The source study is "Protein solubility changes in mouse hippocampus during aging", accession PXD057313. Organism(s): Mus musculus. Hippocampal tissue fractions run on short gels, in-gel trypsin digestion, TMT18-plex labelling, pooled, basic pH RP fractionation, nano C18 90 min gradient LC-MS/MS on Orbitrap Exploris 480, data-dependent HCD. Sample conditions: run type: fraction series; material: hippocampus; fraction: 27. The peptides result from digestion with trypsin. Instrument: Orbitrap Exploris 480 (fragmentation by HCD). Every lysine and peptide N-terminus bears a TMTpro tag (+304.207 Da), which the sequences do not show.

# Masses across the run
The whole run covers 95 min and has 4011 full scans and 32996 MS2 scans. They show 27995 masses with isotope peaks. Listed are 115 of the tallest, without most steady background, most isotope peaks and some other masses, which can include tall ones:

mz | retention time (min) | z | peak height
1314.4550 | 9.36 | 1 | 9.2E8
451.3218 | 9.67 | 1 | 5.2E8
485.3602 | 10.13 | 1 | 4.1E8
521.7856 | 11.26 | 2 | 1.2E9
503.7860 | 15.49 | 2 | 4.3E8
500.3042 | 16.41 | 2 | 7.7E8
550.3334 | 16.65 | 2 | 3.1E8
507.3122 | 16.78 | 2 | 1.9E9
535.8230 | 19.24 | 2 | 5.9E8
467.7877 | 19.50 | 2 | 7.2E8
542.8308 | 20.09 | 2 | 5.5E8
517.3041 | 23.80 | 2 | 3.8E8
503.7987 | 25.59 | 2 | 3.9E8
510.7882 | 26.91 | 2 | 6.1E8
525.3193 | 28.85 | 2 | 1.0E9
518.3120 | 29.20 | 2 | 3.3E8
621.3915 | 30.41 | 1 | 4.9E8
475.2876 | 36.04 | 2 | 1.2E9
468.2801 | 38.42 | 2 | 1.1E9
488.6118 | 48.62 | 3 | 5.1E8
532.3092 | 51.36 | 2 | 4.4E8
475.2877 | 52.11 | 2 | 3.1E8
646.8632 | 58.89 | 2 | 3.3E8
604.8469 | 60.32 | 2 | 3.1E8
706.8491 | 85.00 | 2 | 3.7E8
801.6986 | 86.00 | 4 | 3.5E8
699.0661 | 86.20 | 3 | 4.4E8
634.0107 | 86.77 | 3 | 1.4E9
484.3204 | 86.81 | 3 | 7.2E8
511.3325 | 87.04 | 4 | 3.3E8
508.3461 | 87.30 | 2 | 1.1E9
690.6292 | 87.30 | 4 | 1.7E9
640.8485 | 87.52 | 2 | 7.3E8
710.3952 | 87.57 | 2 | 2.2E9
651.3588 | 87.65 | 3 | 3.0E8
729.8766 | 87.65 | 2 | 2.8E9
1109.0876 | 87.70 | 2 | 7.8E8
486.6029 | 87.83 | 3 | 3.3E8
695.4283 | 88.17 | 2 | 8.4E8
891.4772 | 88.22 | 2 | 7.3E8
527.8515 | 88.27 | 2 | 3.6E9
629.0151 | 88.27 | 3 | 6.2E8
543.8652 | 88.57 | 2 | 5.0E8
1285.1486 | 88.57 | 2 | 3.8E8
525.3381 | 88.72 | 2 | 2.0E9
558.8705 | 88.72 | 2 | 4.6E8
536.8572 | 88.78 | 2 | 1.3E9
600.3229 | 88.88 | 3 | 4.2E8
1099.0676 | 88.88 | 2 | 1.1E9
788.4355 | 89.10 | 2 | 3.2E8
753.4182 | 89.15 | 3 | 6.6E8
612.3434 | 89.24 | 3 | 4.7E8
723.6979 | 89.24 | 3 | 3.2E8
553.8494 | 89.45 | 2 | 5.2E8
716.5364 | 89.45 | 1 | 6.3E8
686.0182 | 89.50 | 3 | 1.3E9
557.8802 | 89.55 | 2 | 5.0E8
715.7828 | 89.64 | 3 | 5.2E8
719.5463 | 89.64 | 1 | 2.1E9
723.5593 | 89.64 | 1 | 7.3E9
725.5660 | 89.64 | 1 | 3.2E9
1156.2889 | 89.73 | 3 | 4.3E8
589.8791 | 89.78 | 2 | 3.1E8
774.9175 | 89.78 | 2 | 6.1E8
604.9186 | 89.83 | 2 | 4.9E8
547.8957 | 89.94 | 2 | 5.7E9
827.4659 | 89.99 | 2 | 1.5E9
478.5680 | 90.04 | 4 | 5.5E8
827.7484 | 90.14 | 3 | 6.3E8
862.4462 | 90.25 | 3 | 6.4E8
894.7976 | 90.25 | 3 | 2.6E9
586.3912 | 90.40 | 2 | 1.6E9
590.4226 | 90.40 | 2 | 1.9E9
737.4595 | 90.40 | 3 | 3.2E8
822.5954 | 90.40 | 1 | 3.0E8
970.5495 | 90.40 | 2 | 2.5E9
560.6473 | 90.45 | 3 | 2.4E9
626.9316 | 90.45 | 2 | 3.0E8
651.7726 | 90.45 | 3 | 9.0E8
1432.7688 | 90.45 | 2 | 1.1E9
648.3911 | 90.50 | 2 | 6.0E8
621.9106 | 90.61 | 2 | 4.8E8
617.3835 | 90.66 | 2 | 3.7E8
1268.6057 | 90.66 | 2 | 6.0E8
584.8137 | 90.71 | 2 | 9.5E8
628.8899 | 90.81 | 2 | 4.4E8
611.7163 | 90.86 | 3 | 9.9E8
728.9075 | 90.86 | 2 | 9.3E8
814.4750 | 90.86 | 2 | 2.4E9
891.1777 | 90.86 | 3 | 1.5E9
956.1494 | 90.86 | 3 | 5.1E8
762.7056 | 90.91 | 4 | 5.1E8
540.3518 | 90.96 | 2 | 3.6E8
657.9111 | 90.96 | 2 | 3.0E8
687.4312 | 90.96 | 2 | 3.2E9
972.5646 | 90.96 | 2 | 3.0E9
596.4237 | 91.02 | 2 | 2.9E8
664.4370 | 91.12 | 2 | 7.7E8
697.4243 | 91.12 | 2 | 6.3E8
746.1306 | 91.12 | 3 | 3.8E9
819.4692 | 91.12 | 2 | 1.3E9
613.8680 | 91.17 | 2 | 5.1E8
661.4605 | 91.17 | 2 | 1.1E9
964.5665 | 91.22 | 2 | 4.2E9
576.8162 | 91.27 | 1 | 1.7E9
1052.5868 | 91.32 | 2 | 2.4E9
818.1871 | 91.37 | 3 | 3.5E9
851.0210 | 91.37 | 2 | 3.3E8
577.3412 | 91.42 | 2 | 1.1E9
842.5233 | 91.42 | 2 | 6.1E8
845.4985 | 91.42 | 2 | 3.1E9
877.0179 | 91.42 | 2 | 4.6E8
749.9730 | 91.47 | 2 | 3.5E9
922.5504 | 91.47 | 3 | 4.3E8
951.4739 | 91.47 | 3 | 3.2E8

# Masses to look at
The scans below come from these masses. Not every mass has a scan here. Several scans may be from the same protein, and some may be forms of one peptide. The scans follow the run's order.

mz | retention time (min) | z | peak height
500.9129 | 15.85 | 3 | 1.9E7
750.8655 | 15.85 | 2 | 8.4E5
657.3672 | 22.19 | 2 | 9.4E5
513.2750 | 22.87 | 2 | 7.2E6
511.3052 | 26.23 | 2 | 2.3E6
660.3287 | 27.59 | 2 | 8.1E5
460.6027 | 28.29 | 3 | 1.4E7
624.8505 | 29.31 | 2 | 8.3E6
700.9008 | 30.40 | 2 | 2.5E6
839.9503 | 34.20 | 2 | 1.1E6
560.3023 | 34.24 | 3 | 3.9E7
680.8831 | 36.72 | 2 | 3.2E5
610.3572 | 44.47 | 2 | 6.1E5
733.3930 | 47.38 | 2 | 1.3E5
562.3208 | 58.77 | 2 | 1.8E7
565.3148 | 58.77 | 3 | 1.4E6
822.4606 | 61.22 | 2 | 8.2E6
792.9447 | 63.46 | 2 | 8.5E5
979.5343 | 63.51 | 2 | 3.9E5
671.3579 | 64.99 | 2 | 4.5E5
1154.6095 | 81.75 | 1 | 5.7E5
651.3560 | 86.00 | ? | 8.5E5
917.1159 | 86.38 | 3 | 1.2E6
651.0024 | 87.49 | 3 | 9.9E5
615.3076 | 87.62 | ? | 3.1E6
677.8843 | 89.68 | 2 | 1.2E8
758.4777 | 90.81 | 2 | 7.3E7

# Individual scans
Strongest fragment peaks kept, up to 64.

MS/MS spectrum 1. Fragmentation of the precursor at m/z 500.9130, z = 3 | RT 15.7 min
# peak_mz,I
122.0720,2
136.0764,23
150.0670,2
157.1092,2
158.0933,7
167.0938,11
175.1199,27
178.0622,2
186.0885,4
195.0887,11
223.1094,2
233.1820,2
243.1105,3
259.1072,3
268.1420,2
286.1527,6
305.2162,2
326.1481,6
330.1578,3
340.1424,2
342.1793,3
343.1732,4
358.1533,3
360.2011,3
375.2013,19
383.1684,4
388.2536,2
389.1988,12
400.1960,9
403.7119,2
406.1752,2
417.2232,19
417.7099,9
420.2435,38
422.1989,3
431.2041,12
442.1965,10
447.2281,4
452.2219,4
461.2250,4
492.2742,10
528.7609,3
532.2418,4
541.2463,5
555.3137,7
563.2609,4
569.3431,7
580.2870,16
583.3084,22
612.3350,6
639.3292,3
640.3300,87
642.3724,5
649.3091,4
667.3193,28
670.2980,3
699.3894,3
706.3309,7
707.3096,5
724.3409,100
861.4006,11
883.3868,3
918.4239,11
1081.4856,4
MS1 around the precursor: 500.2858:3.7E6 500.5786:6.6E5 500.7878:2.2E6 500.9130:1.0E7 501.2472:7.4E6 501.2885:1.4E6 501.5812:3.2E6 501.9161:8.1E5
Call: DYGHGSYGGQR
Match confidence: 99%
Assigned peaks: 175.1199: y1 +R; 360.2011: y3 +GQ; 417.2232: y4 +G; 580.2870: y5 +Y; 667.3193: y6 +S; 724.3409: y7 +G; 861.4006: y8 +H; 431.2041: y8^2+; 918.4239: y9 +G; 1081.4856: y10 +Y; 541.2463: y10^2+; 420.2435: b1 +D; 583.3084: b2 +Y; 640.3300: b3 +G; 389.1988: b4^2+ +H; 417.7099: b5^2+ +G; 461.2250: b6^2+ +S; 157.1092: y1-H2O; 158.0933: y1-NH3; 286.1527: y2-NH3; 343.1732: y3-NH3; 400.1960: y4-NH3; 563.2609: y5-NH3; 649.3091: y6-H2O; 706.3309: y7-H2O; 707.3096: y7-NH3; 422.1989: y8-H2O^2+; 532.2418: y10-H2O^2+; 452.2219: b6-H2O^2+; 555.3137: a2; 612.3350: a3; 167.0938: int GH-CO; 186.0885: int GQ; 195.0887: int GH; 243.1105: int GGQ; 358.1533: int YGH; 406.1752: int YGGQ; 136.0764: immonium Y; 305.2162: tag ion

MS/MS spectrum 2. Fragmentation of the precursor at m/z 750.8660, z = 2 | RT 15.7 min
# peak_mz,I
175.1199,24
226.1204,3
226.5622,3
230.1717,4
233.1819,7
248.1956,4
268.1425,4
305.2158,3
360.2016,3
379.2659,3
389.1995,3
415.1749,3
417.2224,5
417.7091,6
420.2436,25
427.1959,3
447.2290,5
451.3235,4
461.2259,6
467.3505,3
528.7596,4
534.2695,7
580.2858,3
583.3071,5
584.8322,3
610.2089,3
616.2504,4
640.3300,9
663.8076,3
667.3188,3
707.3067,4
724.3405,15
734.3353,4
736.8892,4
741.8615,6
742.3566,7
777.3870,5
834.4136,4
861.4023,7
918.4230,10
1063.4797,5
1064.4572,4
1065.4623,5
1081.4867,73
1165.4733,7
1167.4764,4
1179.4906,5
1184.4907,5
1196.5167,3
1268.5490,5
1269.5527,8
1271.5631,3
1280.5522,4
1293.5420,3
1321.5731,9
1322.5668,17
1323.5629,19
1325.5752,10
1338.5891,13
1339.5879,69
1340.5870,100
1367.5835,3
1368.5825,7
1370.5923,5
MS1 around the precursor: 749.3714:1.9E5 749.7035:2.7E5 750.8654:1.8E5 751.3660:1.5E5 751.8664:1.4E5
Same neutral mass as scan 1, in a different charge state and at about the same time. Shared peaks include that scan's y3, y4, y5, y6, y7, y8, y9 and y10.
Call: DYGHGSYGGQR
Match confidence: 99%
Assigned peaks: 175.1199: y1 +R; 360.2016: y3 +GQ; 417.2224: y4 +G; 580.2858: y5 +Y; 667.3188: y6 +S; 724.3405: y7 +G; 861.4023: y8 +H; 918.4230: y9 +G; 1081.4867: y10 +Y; 420.2436: b1 +D; 583.3071: b2 +Y; 640.3300: b3 +G; 777.3870: b4 +H; 834.4136: b5 +G; 417.7091: b5^2+; 461.2259: b6^2+ +S; 663.8076: b10^2+; 1063.4797: y10-H2O; 1064.4572: y10-NH3; 741.8615: precursor-H2O^2+; 742.3566: precursor-NH3^2+; 415.1749: int YGHG; 305.2158: tag ion; 1065.4623: y10-NH3 M+1

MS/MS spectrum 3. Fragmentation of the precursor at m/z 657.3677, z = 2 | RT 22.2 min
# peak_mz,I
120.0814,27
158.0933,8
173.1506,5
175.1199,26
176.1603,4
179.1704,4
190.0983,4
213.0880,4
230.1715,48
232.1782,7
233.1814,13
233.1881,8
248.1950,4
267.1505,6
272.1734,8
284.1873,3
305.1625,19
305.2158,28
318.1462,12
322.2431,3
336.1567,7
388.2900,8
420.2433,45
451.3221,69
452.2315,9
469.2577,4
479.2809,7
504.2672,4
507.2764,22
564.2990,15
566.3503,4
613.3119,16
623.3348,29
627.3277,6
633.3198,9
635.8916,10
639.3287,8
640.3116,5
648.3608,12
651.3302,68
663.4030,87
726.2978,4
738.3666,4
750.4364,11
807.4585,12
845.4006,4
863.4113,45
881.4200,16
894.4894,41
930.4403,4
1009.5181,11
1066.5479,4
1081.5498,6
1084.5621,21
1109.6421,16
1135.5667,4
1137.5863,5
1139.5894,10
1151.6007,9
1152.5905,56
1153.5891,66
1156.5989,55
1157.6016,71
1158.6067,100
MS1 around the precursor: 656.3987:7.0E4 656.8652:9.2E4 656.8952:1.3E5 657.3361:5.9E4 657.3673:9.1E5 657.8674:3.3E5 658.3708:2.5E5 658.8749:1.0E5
Call: DSGSPDK
Match confidence: 99%
Assigned peaks: 451.3221: y1 +K; 566.3503: y2 +D; 663.4030: y3 +P; 750.4364: y4 +S; 807.4585: y5 +G; 894.4894: y6 +S; 420.2433: b1 +D; 507.2764: b2 +S; 564.2990: b3 +G; 651.3302: b4 +S; 863.4113: b6 +PD; 633.3198: b4-H2O; 845.4006: b6-H2O; 479.2809: a2; 623.3348: a4; 648.3608: precursor-H2O^2+; 305.2158: tag ion

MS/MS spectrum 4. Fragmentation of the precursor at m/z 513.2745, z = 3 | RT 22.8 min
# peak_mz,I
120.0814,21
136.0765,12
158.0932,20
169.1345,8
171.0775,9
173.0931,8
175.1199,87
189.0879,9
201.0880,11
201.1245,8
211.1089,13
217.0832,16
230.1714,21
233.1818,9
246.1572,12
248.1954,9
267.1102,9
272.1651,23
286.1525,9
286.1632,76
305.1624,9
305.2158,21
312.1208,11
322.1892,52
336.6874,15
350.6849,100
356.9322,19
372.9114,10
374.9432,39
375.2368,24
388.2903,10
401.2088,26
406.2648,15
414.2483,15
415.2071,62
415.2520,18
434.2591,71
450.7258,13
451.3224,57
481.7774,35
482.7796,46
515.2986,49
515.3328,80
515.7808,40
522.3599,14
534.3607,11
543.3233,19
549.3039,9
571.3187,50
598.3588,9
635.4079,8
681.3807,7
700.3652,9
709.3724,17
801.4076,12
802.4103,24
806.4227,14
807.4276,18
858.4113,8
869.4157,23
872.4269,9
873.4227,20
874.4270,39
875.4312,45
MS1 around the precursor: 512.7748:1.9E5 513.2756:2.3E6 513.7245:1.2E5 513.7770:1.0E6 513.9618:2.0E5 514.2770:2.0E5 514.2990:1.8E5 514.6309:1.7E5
Call: EHEEEEK
Match confidence: 80%
Other possibilities: none of these (20%)
Assigned peaks: 451.3224: y1 +K; 434.2591: b1 +E; 571.3187: b2 +H; 286.1632: b2^2+; 700.3652: b3 +E; 350.6849: b3^2+; 415.2071: b4^2+ +E; 406.2648: a1; 543.3233: a2; 305.2158: tag ion

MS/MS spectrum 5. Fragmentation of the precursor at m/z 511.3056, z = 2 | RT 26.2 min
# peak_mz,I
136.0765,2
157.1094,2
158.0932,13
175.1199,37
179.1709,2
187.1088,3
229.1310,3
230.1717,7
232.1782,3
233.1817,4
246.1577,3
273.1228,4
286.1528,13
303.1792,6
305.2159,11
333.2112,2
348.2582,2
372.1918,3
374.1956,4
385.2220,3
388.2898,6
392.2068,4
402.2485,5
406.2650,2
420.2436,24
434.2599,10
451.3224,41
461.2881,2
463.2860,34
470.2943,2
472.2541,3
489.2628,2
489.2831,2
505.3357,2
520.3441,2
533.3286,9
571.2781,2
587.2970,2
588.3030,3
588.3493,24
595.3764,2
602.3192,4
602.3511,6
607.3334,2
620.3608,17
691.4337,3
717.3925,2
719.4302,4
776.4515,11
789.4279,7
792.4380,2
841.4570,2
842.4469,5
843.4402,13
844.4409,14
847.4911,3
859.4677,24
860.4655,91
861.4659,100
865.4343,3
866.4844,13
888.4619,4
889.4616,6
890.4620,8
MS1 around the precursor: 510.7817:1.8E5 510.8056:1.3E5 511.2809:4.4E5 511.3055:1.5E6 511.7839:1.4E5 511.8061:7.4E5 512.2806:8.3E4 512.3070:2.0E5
Call: EVSVGAR
Match confidence: 99%
Assigned peaks: 175.1199: y1 +R; 246.1577: y2 +A; 303.1792: y3 +G; 402.2485: y4 +V; 489.2831: y5 +S; 588.3493: y6 +V; 434.2599: b1 +E; 533.3286: b2 +V; 620.3608: b3 +S; 719.4302: b4 +V; 776.4515: b5 +G; 847.4911: b6 +A; 157.1094: y1-H2O; 158.0932: y1-NH3; 229.1310: y2-NH3; 286.1528: y3-NH3; 385.2220: y4-NH3; 472.2541: y5-NH3; 602.3511: b3-H2O; 406.2650: a1; 505.3357: a2; 691.4337: a4; 305.2159: tag ion

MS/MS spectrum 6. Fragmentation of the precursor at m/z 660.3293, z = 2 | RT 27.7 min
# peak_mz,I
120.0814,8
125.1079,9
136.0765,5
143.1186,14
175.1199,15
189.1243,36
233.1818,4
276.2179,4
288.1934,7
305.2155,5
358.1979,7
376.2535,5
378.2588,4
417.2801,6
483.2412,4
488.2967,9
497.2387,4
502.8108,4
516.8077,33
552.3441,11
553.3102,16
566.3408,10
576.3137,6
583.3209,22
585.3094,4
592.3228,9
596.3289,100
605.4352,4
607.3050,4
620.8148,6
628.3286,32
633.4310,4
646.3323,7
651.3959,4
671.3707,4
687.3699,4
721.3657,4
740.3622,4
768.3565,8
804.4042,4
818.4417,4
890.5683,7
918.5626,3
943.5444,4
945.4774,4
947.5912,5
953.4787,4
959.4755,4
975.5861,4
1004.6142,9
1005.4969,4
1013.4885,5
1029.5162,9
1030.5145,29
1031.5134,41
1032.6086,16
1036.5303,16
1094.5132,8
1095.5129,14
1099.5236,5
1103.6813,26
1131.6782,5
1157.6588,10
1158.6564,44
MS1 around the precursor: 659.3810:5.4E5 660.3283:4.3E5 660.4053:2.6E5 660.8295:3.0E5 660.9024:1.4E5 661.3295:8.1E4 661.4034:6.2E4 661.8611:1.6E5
Call: M(ox)M(ox)EAFAQR
Match confidence: 90%
Assigned peaks: 175.1199: y1 +R; 592.3228: y5; 721.3657: y6 +E; 804.4042: y7-CH4SO; 953.4787: b6-CH4SO; 628.3286: precursor-CH4SO^2+; 120.0814: immonium F; 305.2155: tag ion

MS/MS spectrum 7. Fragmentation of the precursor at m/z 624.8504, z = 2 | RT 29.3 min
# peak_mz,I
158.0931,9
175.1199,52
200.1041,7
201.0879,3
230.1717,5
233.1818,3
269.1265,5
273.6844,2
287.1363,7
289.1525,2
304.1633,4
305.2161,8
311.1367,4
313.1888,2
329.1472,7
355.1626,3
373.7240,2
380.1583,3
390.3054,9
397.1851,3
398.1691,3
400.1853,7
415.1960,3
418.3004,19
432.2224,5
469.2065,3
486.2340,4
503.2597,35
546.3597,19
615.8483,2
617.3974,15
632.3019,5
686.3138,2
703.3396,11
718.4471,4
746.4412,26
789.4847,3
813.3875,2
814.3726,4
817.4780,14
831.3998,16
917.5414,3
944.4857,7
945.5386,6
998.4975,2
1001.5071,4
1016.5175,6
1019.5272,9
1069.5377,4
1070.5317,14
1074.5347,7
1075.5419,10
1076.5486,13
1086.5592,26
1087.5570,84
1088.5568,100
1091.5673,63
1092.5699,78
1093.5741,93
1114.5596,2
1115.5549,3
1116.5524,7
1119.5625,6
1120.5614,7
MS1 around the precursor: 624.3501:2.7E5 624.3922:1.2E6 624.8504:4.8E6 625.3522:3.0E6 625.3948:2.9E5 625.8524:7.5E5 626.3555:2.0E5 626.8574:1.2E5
Call: LQAEAQER
Match confidence: 99%
Assigned peaks: 175.1199: y1 +R; 304.1633: y2 +E; 432.2224: y3 +Q; 503.2597: y4 +A; 632.3019: y5 +E; 703.3396: y6 +A; 831.3998: y7 +Q; 418.3004: b1 +L; 546.3597: b2 +Q; 617.3974: b3 +A; 746.4412: b4 +E; 817.4780: b5 +A; 945.5386: b6 +Q; 158.0931: y1-NH3; 287.1363: y2-NH3; 415.1960: y3-NH3; 486.2340: y4-NH3; 686.3138: y6-NH3; 813.3875: y7-H2O; 814.3726: y7-NH3; 390.3054: a1; 718.4471: a4; 789.4847: a5; 917.5414: a6; 615.8483: precursor-H2O^2+; 311.1367: int QAE-H2O; 329.1472: int QAE; 400.1853: int QAEA; 305.2161: tag ion

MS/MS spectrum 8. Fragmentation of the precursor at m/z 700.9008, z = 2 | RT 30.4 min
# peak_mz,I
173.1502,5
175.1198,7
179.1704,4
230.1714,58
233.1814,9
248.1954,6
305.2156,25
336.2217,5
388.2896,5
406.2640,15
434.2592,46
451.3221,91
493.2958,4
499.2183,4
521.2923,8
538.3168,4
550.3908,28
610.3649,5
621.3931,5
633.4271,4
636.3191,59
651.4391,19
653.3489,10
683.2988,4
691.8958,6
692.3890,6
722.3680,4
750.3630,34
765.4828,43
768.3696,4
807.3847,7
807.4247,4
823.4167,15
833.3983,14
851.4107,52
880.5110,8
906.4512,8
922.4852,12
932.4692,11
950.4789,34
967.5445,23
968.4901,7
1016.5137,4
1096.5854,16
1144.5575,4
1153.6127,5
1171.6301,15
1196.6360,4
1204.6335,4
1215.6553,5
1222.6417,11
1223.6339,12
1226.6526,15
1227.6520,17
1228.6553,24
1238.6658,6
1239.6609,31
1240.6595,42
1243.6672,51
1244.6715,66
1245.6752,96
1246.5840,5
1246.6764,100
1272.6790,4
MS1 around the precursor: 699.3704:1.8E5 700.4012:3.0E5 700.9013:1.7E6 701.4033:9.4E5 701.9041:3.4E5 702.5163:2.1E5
Call: ESDNTVK
Match confidence: 99%
Assigned peaks: 451.3221: y1 +K; 550.3908: y2 +V; 651.4391: y3 +T; 765.4828: y4 +N; 880.5110: y5 +D; 967.5445: y6 +S; 434.2592: b1 +E; 521.2923: b2 +S; 636.3191: b3 +D; 750.3630: b4 +N; 851.4107: b5 +T; 950.4789: b6 +V; 633.4271: y3-H2O; 833.3983: b5-H2O; 932.4692: b6-H2O; 406.2640: a1; 493.2958: a2; 722.3680: a4; 823.4167: a5; 922.4852: a6; 691.8958: precursor-H2O^2+; 692.3890: precursor-NH3^2+; 305.2156: tag ion

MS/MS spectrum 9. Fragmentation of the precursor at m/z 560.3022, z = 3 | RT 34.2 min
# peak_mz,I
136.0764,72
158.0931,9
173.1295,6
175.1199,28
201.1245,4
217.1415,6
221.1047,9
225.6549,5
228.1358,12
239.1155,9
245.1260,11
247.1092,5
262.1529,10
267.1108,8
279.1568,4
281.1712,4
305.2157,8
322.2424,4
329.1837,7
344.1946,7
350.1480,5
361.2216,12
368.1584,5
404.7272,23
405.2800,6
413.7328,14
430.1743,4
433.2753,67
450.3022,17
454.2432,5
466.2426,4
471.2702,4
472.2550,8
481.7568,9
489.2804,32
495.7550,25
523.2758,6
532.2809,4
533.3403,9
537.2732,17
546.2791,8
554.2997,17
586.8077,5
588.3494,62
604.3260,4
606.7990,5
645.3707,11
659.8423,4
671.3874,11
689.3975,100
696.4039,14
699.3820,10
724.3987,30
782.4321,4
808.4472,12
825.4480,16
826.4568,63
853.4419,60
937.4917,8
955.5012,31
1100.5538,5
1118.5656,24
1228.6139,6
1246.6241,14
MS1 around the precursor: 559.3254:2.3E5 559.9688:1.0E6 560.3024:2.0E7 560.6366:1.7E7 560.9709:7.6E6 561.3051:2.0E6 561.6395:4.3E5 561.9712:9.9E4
Call: QQYEHTVQVSR
Match confidence: 99%
Assigned peaks: 175.1199: y1 +R; 262.1529: y2 +S; 361.2216: y3 +V; 489.2804: y4 +Q; 588.3494: y5 +V; 689.3975: y6 +T; 826.4568: y7 +H; 413.7328: y7^2+; 955.5012: y8 +E; 1118.5656: y9 +Y; 1246.6241: y10 +Q; 433.2753: b1 +Q; 724.3987: b3 +QY; 853.4419: b4 +E; 495.7550: b5^2+ +H; 546.2791: b6^2+ +T; 659.8423: b8^2+ +VQ; 158.0931: y1-NH3; 245.1260: y2-NH3; 344.1946: y3-NH3; 471.2702: y4-H2O; 472.2550: y4-NH3; 671.3874: y6-H2O; 808.4472: y7-H2O; 404.7272: y7-H2O^2+; 937.4917: y8-H2O; 1100.5538: y9-H2O; 1228.6139: y10-H2O; 537.2732: b6-H2O^2+; 586.8077: b7-H2O^2+; 405.2800: a1; 533.3403: a2; 696.4039: a3; 825.4480: a4; 554.2997: precursor-H2O^3+; 173.1295: int TV-CO; 201.1245: int TV; 221.1047: int HT-H2O; 228.1358: int VQ; 239.1155: int HT; 267.1108: int EH; 329.1837: int TVQ; 350.1480: int EHT-H2O; 368.1584: int EHT; 430.1743: int YEH; 466.2426: int HTVQ; 136.0764: immonium Y; 305.2157: tag ion

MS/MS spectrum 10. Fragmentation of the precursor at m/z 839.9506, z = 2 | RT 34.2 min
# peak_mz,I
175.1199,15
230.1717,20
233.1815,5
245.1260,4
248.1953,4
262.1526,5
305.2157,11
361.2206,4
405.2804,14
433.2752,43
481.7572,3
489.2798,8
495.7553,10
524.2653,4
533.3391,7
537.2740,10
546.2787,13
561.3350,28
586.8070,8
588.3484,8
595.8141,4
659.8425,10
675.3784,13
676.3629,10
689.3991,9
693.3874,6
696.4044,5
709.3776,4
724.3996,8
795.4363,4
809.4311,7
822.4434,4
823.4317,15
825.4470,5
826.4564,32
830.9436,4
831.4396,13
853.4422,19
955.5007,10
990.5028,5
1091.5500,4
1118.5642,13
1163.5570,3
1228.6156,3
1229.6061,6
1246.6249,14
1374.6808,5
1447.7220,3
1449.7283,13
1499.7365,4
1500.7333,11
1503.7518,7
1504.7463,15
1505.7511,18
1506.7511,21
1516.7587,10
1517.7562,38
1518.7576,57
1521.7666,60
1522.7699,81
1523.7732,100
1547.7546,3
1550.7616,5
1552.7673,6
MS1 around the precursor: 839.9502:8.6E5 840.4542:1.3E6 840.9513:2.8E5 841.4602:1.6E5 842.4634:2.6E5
The same neutral mass as scan 9, in a different charge state and at about the same time. The peaks in common include scan 9's y3, y4, y5, y6, y7, y8, y9 and y10.
Call: QQYEHTVQVSR
Match confidence: 99%
Assigned peaks: 175.1199: y1 +R; 262.1526: y2 +S; 361.2206: y3 +V; 489.2798: y4 +Q; 588.3484: y5 +V; 689.3991: y6 +T; 826.4564: y7 +H; 955.5007: y8 +E; 1118.5642: y9 +Y; 1246.6249: y10 +Q; 433.2752: b1 +Q; 561.3350: b2 +Q; 724.3996: b3 +Y; 853.4422: b4 +E; 990.5028: b5 +H; 495.7553: b5^2+; 1091.5500: b6 +T; 546.2787: b6^2+; 595.8141: b7^2+ +V; 659.8425: b8^2+ +Q; 709.3776: b9^2+ +V; 245.1260: y2-NH3; 809.4311: y7-NH3; 1228.6156: y10-H2O; 1229.6061: y10-NH3; 537.2740: b6-H2O^2+; 586.8070: b7-H2O^2+; 405.2804: a1; 533.3391: a2; 696.4044: a3; 825.4470: a4; 830.9436: precursor-H2O^2+; 831.4396: precursor-NH3^2+; 305.2157: tag ion

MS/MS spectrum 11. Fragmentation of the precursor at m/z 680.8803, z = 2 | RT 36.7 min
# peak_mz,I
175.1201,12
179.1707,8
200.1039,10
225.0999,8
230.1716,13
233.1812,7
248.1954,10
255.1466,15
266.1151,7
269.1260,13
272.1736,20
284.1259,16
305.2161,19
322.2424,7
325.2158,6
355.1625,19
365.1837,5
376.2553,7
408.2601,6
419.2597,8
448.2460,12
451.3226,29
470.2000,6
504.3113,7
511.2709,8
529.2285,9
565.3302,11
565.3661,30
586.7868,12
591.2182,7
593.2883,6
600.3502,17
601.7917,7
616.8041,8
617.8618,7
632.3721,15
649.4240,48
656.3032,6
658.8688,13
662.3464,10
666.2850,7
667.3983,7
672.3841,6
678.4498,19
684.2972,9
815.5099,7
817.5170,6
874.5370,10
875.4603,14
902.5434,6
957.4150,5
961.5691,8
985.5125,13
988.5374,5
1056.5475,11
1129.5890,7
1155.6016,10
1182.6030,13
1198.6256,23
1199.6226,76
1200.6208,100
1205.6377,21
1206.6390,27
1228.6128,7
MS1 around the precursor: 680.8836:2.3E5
Call: AGAQENLTPR
Match confidence: 90%
Assigned peaks: 175.1201: y1 +R; 272.1736: y2 +P; 600.3502: y5 +NLT; 985.5125: y9; 376.2553: b1 +A; 504.3113: b3 +GA; 632.3721: b4 +Q; 875.4603: b6 +EN; 988.5374: b7 +L; 255.1466: y2-NH3; 305.2161: tag ion

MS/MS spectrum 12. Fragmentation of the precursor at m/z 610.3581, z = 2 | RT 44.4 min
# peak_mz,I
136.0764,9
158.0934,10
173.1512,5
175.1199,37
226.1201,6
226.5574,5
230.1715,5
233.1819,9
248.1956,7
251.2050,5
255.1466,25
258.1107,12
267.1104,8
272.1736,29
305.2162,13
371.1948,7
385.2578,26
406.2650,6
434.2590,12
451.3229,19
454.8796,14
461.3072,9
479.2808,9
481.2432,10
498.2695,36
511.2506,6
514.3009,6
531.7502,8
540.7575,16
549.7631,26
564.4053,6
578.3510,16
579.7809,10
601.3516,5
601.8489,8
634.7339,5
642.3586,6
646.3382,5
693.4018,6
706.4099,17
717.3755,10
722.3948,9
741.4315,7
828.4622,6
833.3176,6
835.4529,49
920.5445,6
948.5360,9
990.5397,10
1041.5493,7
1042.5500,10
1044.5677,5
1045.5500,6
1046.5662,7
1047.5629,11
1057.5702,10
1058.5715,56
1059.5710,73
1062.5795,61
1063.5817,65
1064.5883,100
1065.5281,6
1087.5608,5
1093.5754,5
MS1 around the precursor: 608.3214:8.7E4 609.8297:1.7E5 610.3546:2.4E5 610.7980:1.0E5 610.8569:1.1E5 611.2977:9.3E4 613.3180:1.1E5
Call: SSVQEIPR
Match confidence: 99%
Assigned peaks: 175.1199: y1 +R; 272.1736: y2 +P; 385.2578: y3 +I; 514.3009: y4 +E; 642.3586: y5 +Q; 741.4315: y6 +V; 828.4622: y7 +S; 479.2808: b2 +SS; 578.3510: b3 +V; 706.4099: b4 +Q; 835.4529: b5 +E; 948.5360: b6 +I; 158.0934: y1-NH3; 255.1466: y2-NH3; 920.5445: a6; 601.3516: precursor-H2O^2+; 371.1948: int QEI; 305.2162: tag ion

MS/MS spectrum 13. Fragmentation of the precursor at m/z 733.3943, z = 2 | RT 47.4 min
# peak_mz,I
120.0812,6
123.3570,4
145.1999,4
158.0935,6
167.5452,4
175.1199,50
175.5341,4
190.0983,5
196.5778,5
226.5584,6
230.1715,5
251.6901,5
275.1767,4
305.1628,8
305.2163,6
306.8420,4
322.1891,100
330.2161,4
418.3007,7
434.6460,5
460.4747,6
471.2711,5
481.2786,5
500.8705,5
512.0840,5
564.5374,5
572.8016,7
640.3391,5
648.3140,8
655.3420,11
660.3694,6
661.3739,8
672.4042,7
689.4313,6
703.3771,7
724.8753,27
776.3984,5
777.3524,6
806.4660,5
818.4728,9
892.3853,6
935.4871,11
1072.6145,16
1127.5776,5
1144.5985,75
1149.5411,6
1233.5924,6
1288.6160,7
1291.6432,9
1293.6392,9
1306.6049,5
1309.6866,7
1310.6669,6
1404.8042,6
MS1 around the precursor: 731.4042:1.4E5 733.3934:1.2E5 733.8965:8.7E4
Call: LRDENPDFR
Match confidence: 99%
Assigned peaks: 175.1199: y1 +R; 322.1891: y2 +F; 648.3140: y5 +NPD; 777.3524: y6 +E; 892.3853: y7 +D; 418.3007: b1 +L; 689.4313: b3 +RD; 818.4728: b4 +E; 1144.5985: b7 +NPD; 572.8016: b7^2+; 158.0935: y1-NH3; 305.1628: y2-NH3; 672.4042: b3-NH3; 1127.5776: b7-NH3; 724.8753: precursor-NH3^2+; 120.0812: immonium F; 305.2163: tag ion

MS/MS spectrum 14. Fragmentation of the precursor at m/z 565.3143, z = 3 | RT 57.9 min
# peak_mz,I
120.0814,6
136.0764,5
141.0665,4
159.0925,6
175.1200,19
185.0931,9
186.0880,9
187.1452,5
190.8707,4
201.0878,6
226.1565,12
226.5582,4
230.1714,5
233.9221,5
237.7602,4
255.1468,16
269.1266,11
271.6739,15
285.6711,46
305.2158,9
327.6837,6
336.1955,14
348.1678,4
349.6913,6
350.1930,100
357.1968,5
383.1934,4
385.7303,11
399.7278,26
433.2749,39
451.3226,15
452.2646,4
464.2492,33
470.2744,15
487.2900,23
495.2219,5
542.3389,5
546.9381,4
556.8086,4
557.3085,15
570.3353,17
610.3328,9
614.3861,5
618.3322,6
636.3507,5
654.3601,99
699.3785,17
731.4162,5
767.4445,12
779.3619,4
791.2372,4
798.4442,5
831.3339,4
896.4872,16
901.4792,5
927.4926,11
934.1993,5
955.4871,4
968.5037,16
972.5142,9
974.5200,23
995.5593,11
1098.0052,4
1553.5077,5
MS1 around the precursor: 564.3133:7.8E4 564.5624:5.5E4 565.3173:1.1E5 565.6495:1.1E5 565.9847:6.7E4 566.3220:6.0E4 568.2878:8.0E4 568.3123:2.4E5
Call: QHEVEIPSPTPR
Match confidence: 99%
Assigned peaks: 175.1200: y1 +R; 470.2744: y4 +PTP; 557.3085: y5 +S; 654.3601: y6 +P; 327.6837: y6^2+; 767.4445: y7 +I; 896.4872: y8 +E; 995.5593: y9 +V; 433.2749: b1 +Q; 570.3353: b2 +H; 285.6711: b2^2+; 699.3785: b3 +E; 350.1930: b3^2+; 798.4442: b4 +V; 399.7278: b4^2+; 927.4926: b5 +E; 464.2492: b5^2+; 255.1468: y2-NH3; 452.2646: y4-H2O; 636.3507: y6-H2O; 542.3389: a2; 185.0931: int PS; 383.1934: int PSPT; 495.2219: int HEVE; 305.2158: tag ion

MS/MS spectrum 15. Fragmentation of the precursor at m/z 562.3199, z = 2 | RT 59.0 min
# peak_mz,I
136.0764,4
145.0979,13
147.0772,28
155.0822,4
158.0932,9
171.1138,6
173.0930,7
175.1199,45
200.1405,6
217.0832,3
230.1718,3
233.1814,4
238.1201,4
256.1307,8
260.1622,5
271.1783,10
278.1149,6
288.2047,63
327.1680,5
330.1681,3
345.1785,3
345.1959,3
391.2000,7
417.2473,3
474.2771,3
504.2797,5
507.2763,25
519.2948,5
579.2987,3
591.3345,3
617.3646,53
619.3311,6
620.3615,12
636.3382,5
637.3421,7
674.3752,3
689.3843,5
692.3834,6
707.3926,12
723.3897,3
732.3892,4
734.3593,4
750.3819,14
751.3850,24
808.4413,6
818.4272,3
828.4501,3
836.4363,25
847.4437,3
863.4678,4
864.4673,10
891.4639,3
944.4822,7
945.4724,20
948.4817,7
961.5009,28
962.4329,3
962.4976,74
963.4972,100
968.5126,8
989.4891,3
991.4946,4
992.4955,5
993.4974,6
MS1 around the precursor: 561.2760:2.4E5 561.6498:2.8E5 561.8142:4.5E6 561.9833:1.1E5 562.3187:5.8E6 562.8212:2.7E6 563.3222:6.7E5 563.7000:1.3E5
Call: SDLSELR
Match confidence: 85%
Other possibilities: SDISELR (15%)
Mass alone cannot separate the I and L versions.
Assigned peaks (best match): 175.1199: y1 +R; 288.2047: y2 +L; 417.2473: y3 +E; 504.2797: y4 +S; 617.3646: y5 +L; 732.3892: y6 +D; 507.2763: b2 +SD; 620.3615: b3 +L; 707.3926: b4 +S; 836.4363: b5 +E; 158.0932: y1-NH3; 271.1783: y2-NH3; 689.3843: b4-H2O; 818.4272: b5-H2O; 808.4413: a5; 330.1681: int LSE

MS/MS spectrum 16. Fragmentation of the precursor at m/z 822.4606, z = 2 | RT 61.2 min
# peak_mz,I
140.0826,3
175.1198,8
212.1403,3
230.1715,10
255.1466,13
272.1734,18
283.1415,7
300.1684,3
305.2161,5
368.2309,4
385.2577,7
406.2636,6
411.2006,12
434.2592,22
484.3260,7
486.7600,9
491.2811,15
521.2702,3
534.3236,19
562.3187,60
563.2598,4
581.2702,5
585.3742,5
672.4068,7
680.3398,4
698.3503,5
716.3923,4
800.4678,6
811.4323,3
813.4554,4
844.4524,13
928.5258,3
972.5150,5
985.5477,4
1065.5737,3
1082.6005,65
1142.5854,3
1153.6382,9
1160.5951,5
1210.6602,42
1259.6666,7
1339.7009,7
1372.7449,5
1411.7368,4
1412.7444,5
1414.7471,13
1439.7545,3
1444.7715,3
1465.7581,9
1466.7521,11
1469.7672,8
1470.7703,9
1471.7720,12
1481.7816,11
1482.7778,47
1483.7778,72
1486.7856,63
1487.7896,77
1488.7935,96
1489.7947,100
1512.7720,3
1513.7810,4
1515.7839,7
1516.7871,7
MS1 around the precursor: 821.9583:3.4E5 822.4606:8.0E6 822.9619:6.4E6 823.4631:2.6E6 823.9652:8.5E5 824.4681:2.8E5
Call: EGAPGQQSTVLPR
Match confidence: 99%
Assigned peaks: 175.1198: y1 +R; 272.1734: y2 +P; 385.2577: y3 +L; 484.3260: y4 +V; 585.3742: y5 +T; 672.4068: y6 +S; 800.4678: y7 +Q; 928.5258: y8 +Q; 985.5477: y9 +G; 1082.6005: y10 +P; 1153.6382: y11 +A; 1210.6602: y12 +G; 434.2592: b1 +E; 491.2811: b2 +G; 562.3187: b3 +A; 716.3923: b5 +PG; 844.4524: b6 +Q; 972.5150: b7 +Q; 1160.5951: b9 +ST; 1259.6666: b10 +V; 1372.7449: b11 +L; 255.1466: y2-NH3; 368.2309: y3-NH3; 1065.5737: y10-NH3; 1142.5854: b9-H2O; 406.2636: a1; 534.3236: a3; 813.4554: precursor-H2O^2+; 283.1415: int PGQ; 411.2006: int PGQQ; 305.2161: tag ion

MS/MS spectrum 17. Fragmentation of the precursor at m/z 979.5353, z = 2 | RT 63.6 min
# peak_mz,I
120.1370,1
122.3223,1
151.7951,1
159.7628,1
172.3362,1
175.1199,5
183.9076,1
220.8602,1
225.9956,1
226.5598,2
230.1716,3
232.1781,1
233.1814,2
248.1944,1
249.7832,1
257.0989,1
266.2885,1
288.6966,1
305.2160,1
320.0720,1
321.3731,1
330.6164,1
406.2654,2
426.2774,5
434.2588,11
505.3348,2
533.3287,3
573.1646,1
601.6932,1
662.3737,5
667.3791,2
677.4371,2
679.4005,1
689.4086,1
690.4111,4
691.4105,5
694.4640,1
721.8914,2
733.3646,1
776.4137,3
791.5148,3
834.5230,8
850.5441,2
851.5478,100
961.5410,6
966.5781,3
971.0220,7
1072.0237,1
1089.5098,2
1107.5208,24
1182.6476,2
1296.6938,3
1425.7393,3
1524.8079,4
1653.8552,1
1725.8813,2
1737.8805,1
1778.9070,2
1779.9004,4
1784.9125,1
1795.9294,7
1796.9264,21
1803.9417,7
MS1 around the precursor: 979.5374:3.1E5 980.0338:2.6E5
Call: EVENSEDPKFR
Match confidence: 99%
Assigned peaks: 175.1199: y1 +R; 851.5478: y4 +PKF; 966.5781: y5 +D; 1182.6476: y7 +SE; 1296.6938: y8 +N; 1425.7393: y9 +E; 1524.8079: y10 +V; 434.2588: b1 +E; 533.3287: b2 +V; 662.3737: b3 +E; 776.4137: b4 +N; 1107.5208: b7 +SED; 834.5230: y4-NH3; 1089.5098: b7-H2O; 406.2654: a1; 505.3348: a2; 971.0220: precursor-NH3^2+; 677.4371: int PKF; 305.2160: tag ion

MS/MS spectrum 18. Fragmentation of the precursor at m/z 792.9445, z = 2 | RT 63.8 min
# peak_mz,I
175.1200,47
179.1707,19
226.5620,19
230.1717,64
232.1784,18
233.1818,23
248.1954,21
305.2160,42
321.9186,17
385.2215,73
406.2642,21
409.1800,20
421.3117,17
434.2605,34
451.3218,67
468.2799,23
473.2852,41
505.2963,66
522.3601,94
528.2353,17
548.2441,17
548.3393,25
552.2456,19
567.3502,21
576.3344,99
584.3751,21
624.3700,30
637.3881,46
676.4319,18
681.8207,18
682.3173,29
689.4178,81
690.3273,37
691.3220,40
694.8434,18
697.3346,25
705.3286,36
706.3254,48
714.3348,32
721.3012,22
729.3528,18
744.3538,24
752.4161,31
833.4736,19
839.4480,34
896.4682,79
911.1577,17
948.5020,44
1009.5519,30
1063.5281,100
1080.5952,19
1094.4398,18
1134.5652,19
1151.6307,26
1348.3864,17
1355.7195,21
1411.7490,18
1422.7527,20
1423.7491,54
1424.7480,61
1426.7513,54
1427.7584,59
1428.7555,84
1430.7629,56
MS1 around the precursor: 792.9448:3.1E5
Call: EAALGSDDAK
Match confidence: 99%
Assigned peaks: 451.3218: y1 +K; 522.3601: y2 +A; 637.3881: y3 +D; 752.4161: y4 +D; 839.4480: y5 +S; 896.4682: y6 +G; 1009.5519: y7 +L; 1080.5952: y8 +A; 1151.6307: y9 +A; 434.2605: b1 +E; 505.2963: b2 +A; 576.3344: b3 +A; 689.4178: b4 +L; 833.4736: b6 +GS; 948.5020: b7 +D; 1063.5281: b8 +D; 1134.5652: b9 +A; 406.2642: a1; 548.3393: a3; 305.2160: tag ion

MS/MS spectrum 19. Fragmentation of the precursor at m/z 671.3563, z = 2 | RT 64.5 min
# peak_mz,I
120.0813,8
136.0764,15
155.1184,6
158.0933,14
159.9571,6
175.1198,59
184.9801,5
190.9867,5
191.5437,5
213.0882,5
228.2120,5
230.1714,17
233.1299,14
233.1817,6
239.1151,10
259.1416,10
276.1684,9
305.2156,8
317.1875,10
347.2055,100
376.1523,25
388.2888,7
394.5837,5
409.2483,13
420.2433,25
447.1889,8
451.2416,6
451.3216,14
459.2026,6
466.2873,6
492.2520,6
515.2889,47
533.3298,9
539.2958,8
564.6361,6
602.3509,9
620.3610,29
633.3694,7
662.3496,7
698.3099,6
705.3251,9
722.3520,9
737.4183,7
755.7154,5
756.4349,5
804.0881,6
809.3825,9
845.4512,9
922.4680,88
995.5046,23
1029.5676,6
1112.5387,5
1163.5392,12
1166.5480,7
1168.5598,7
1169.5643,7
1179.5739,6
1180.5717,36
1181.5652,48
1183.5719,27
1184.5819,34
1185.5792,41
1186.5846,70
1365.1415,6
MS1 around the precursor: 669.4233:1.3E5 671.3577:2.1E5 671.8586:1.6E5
Call: DISPYDATR
Match confidence: 99%
Assigned peaks: 175.1198: y1 +R; 276.1684: y2 +T; 347.2055: y3 +A; 722.3520: y6 +PYD; 809.3825: y7 +S; 922.4680: y8 +I; 420.2433: b1 +D; 533.3298: b2 +I; 620.3610: b3 +S; 995.5046: b6 +PYD; 158.0933: y1-NH3; 259.1416: y2-NH3; 705.3251: y6-NH3; 602.3509: b3-H2O; 662.3496: precursor-H2O^2+; 376.1523: int PYD; 447.1889: int PYDA; 136.0764: immonium Y; 305.2156: tag ion

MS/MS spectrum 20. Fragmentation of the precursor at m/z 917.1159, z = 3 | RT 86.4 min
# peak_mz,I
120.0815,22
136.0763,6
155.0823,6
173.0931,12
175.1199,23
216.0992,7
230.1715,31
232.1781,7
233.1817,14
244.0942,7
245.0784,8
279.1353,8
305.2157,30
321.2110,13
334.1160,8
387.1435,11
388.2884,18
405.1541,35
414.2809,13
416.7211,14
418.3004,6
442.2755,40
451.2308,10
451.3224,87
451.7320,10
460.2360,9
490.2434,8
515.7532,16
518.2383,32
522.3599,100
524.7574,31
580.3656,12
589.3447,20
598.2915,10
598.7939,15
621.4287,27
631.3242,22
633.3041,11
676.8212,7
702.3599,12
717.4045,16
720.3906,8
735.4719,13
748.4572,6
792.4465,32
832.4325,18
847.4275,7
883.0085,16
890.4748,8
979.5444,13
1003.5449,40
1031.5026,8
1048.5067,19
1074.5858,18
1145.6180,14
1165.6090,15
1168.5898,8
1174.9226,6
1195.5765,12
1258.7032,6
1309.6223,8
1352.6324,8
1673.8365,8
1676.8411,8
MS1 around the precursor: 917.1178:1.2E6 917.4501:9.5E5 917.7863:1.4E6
Call: HFQDSEFSSSQGEDENVAK
Match confidence: 99%
Assigned peaks: 451.3224: y1 +K; 522.3599: y2 +A; 621.4287: y3 +V; 735.4719: y4 +N; 979.5444: y6 +DE; 1165.6090: y8 +GE; 442.2755: b1 +H; 589.3447: b2 +F; 717.4045: b3 +Q; 832.4325: b4 +D; 416.7211: b4^2+; 460.2360: b5^2+ +S; 1048.5067: b6 +E; 524.7574: b6^2+; 1195.5765: b7 +F; 598.2915: b7^2+; 451.2308: b5-H2O^2+; 515.7532: b6-H2O^2+; 414.2809: a1; 216.0992: int SQ; 244.0942: int QD; 245.0784: int ED; 120.0815: immonium F; 305.2157: tag ion; 451.7320: b5-H2O^2+ M+1

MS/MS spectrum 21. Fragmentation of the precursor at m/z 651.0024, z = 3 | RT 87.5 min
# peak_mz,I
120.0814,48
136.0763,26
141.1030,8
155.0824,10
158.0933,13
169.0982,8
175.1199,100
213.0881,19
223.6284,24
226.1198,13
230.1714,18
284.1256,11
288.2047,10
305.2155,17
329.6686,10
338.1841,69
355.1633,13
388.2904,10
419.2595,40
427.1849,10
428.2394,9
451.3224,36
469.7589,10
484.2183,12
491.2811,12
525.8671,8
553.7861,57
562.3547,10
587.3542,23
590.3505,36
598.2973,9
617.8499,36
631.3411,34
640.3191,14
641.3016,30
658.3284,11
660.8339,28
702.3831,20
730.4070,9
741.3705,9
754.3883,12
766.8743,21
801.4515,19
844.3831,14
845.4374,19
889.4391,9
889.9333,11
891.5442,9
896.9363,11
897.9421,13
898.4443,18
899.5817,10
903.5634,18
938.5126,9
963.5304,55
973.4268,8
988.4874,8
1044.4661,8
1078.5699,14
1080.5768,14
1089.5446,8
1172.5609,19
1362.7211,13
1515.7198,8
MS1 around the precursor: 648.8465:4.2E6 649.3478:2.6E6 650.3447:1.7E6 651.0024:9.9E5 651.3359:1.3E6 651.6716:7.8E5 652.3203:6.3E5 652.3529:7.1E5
Call: NPDVDTSFLPDRDR
Match confidence: 99%
Assigned peaks: 175.1199: y1 +R; 223.6284: y3^2+ +RD; 658.3284: y5 +PD; 329.6686: y5^2+; 553.7861: y9^2+; 660.8339: y11^2+ +VD; 766.8743: y13^2+ +PD; 419.2595: b1 +N; 631.3411: b3 +PD; 730.4070: b4 +V; 845.4374: b5 +D; 158.0933: y1-NH3; 428.2394: y3-H2O; 640.3191: y5-H2O; 641.3016: y5-NH3; 754.3883: y6-NH3; 988.4874: y8-NH3; 1089.5446: y9-NH3; 1515.7198: y13-NH3; 213.0881: int PD; 427.1849: int PDVD; 484.2183: int PDRD; 120.0814: immonium F; 305.2155: tag ion
Apparently also in the isolation window: EGVPGAAGAHVDGELLR (3+), giving 288.2047: y2; 491.2811: b2; 587.3542: y5; 590.3505: b3; 702.3831: y6; 801.4515: y7; 938.5126: y8; 1362.7211: y14

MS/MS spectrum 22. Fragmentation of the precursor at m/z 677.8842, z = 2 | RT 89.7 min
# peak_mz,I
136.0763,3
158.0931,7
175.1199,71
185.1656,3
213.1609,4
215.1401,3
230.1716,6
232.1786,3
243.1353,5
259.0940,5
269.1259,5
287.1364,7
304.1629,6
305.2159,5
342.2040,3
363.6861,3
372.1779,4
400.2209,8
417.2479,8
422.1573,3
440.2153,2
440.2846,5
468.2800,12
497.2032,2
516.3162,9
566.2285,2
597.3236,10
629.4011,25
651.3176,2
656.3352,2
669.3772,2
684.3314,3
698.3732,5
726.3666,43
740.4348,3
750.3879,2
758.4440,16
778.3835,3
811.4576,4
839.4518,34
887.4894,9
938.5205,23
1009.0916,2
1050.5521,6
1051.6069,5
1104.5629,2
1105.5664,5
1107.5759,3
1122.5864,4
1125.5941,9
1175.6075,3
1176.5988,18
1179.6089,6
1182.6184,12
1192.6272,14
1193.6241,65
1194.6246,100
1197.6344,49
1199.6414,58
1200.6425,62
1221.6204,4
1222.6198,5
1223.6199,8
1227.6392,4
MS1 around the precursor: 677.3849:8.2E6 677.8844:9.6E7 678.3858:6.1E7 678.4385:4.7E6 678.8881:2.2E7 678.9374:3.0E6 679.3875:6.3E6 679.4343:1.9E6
Call: YEEIVLER
Match confidence: 99%
Assigned peaks: 175.1199: y1 +R; 304.1629: y2 +E; 417.2479: y3 +L; 516.3162: y4 +V; 629.4011: y5 +I; 758.4440: y6 +E; 887.4894: y7 +E; 468.2800: b1 +Y; 597.3236: b2 +E; 726.3666: b3 +E; 839.4518: b4 +I; 938.5205: b5 +V; 1051.6069: b6 +L; 158.0931: y1-NH3; 287.1364: y2-NH3; 400.2209: y3-NH3; 740.4348: y6-H2O; 440.2846: a1; 698.3732: a3; 811.4576: a4; 669.3772: precursor-NH3^2+; 342.2040: int EIV; 372.1779: int EEI; 136.0763: immonium Y; 305.2159: tag ion

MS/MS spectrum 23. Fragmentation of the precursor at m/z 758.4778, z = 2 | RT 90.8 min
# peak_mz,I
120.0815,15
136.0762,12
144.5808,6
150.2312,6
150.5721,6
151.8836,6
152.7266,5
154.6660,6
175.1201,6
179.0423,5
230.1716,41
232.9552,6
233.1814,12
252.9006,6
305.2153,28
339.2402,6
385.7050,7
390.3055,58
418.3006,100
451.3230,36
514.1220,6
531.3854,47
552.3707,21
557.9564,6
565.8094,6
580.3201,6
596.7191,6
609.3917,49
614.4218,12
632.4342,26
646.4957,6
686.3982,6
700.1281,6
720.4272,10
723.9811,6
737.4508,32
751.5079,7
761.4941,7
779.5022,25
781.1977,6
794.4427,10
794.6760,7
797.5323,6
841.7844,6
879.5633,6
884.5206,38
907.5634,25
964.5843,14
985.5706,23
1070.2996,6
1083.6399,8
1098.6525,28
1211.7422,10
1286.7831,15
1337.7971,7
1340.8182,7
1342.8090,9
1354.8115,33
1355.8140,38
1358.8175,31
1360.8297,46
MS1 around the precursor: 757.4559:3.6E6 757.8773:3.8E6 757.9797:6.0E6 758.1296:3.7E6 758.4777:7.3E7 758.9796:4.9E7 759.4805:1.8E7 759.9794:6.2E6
Call: ILTFQGTK
Match confidence: 99%
Assigned peaks: 451.3230: y1 +K; 552.3707: y2 +T; 609.3917: y3 +G; 737.4508: y4 +Q; 884.5206: y5 +F; 985.5706: y6 +T; 1098.6525: y7 +L; 418.3006: b1 +I; 531.3854: b2 +L; 632.4342: b3 +T; 779.5022: b4 +F; 907.5634: b5 +Q; 964.5843: b6 +G; 720.4272: y4-NH3; 614.4218: b3-H2O; 761.4941: b4-H2O; 390.3055: a1; 751.5079: a4; 879.5633: a5; 120.0815: immonium F; 305.2153: tag ion

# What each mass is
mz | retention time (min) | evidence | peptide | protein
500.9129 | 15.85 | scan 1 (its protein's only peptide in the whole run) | DYGHGSYGGQR | Znf326 (rests on one peptide)
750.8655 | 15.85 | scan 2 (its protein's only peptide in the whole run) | DYGHGSYGGQR | Znf326 (rests on one peptide)
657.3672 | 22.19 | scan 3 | DSGSPDK | Wnk2
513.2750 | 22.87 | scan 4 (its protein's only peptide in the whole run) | EHEEEEK (uncertain) | Ptprg, if the peptide is right (rests on one peptide)
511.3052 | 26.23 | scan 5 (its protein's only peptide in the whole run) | EVSVGAR | Rrp12 (rests on one peptide)
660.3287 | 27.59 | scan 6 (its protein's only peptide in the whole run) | M(ox)M(ox)EAFAQR | Cyth1 (or a close relative) (rests on one peptide)
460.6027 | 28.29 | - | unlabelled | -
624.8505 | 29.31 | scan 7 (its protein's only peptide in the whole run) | LQAEAQER | Gadd45gip1 (rests on one peptide)
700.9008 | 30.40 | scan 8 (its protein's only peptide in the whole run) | ESDNTVK | Efnb1 (rests on one peptide)
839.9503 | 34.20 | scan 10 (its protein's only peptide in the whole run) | QQYEHTVQVSR | Sec14l2 (rests on one peptide)
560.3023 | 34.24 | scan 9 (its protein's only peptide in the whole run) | QQYEHTVQVSR | Sec14l2 (rests on one peptide)
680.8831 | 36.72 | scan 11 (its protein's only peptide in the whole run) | AGAQENLTPR | Ccdc9b (rests on one peptide)
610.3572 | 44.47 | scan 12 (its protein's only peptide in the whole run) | SSVQEIPR | Fbxo30 (rests on one peptide)
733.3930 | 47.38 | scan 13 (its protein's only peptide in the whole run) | LRDENPDFR | Far1 (rests on one peptide)
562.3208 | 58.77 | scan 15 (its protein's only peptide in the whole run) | SDLSELR | Arhgef17 (rests on one peptide)
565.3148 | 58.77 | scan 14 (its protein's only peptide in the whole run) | QHEVEIPSPTPR | Pde4a (rests on one peptide)
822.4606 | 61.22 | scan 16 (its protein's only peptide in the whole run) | EGAPGQQSTVLPR | Map7d2 (rests on one peptide)
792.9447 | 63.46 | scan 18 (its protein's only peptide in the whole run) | EAALGSDDAK | Stat2 (rests on one peptide)
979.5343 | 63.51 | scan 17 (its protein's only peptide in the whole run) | EVENSEDPKFR | Vcl (rests on one peptide)
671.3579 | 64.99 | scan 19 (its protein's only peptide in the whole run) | DISPYDATR | Ptpn4 (rests on one peptide)
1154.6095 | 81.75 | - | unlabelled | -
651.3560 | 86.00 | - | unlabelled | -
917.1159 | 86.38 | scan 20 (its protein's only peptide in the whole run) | HFQDSEFSSSQGEDENVAK | Fam169a (rests on one peptide)
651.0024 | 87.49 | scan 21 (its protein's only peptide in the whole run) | NPDVDTSFLPDRDR | Fam50a (rests on one peptide)
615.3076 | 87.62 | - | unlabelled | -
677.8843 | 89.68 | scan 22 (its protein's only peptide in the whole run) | YEEIVLER | Dlg3 (rests on one peptide)
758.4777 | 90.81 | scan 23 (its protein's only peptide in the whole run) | ILTFQGTK | Nrcam (rests on one peptide)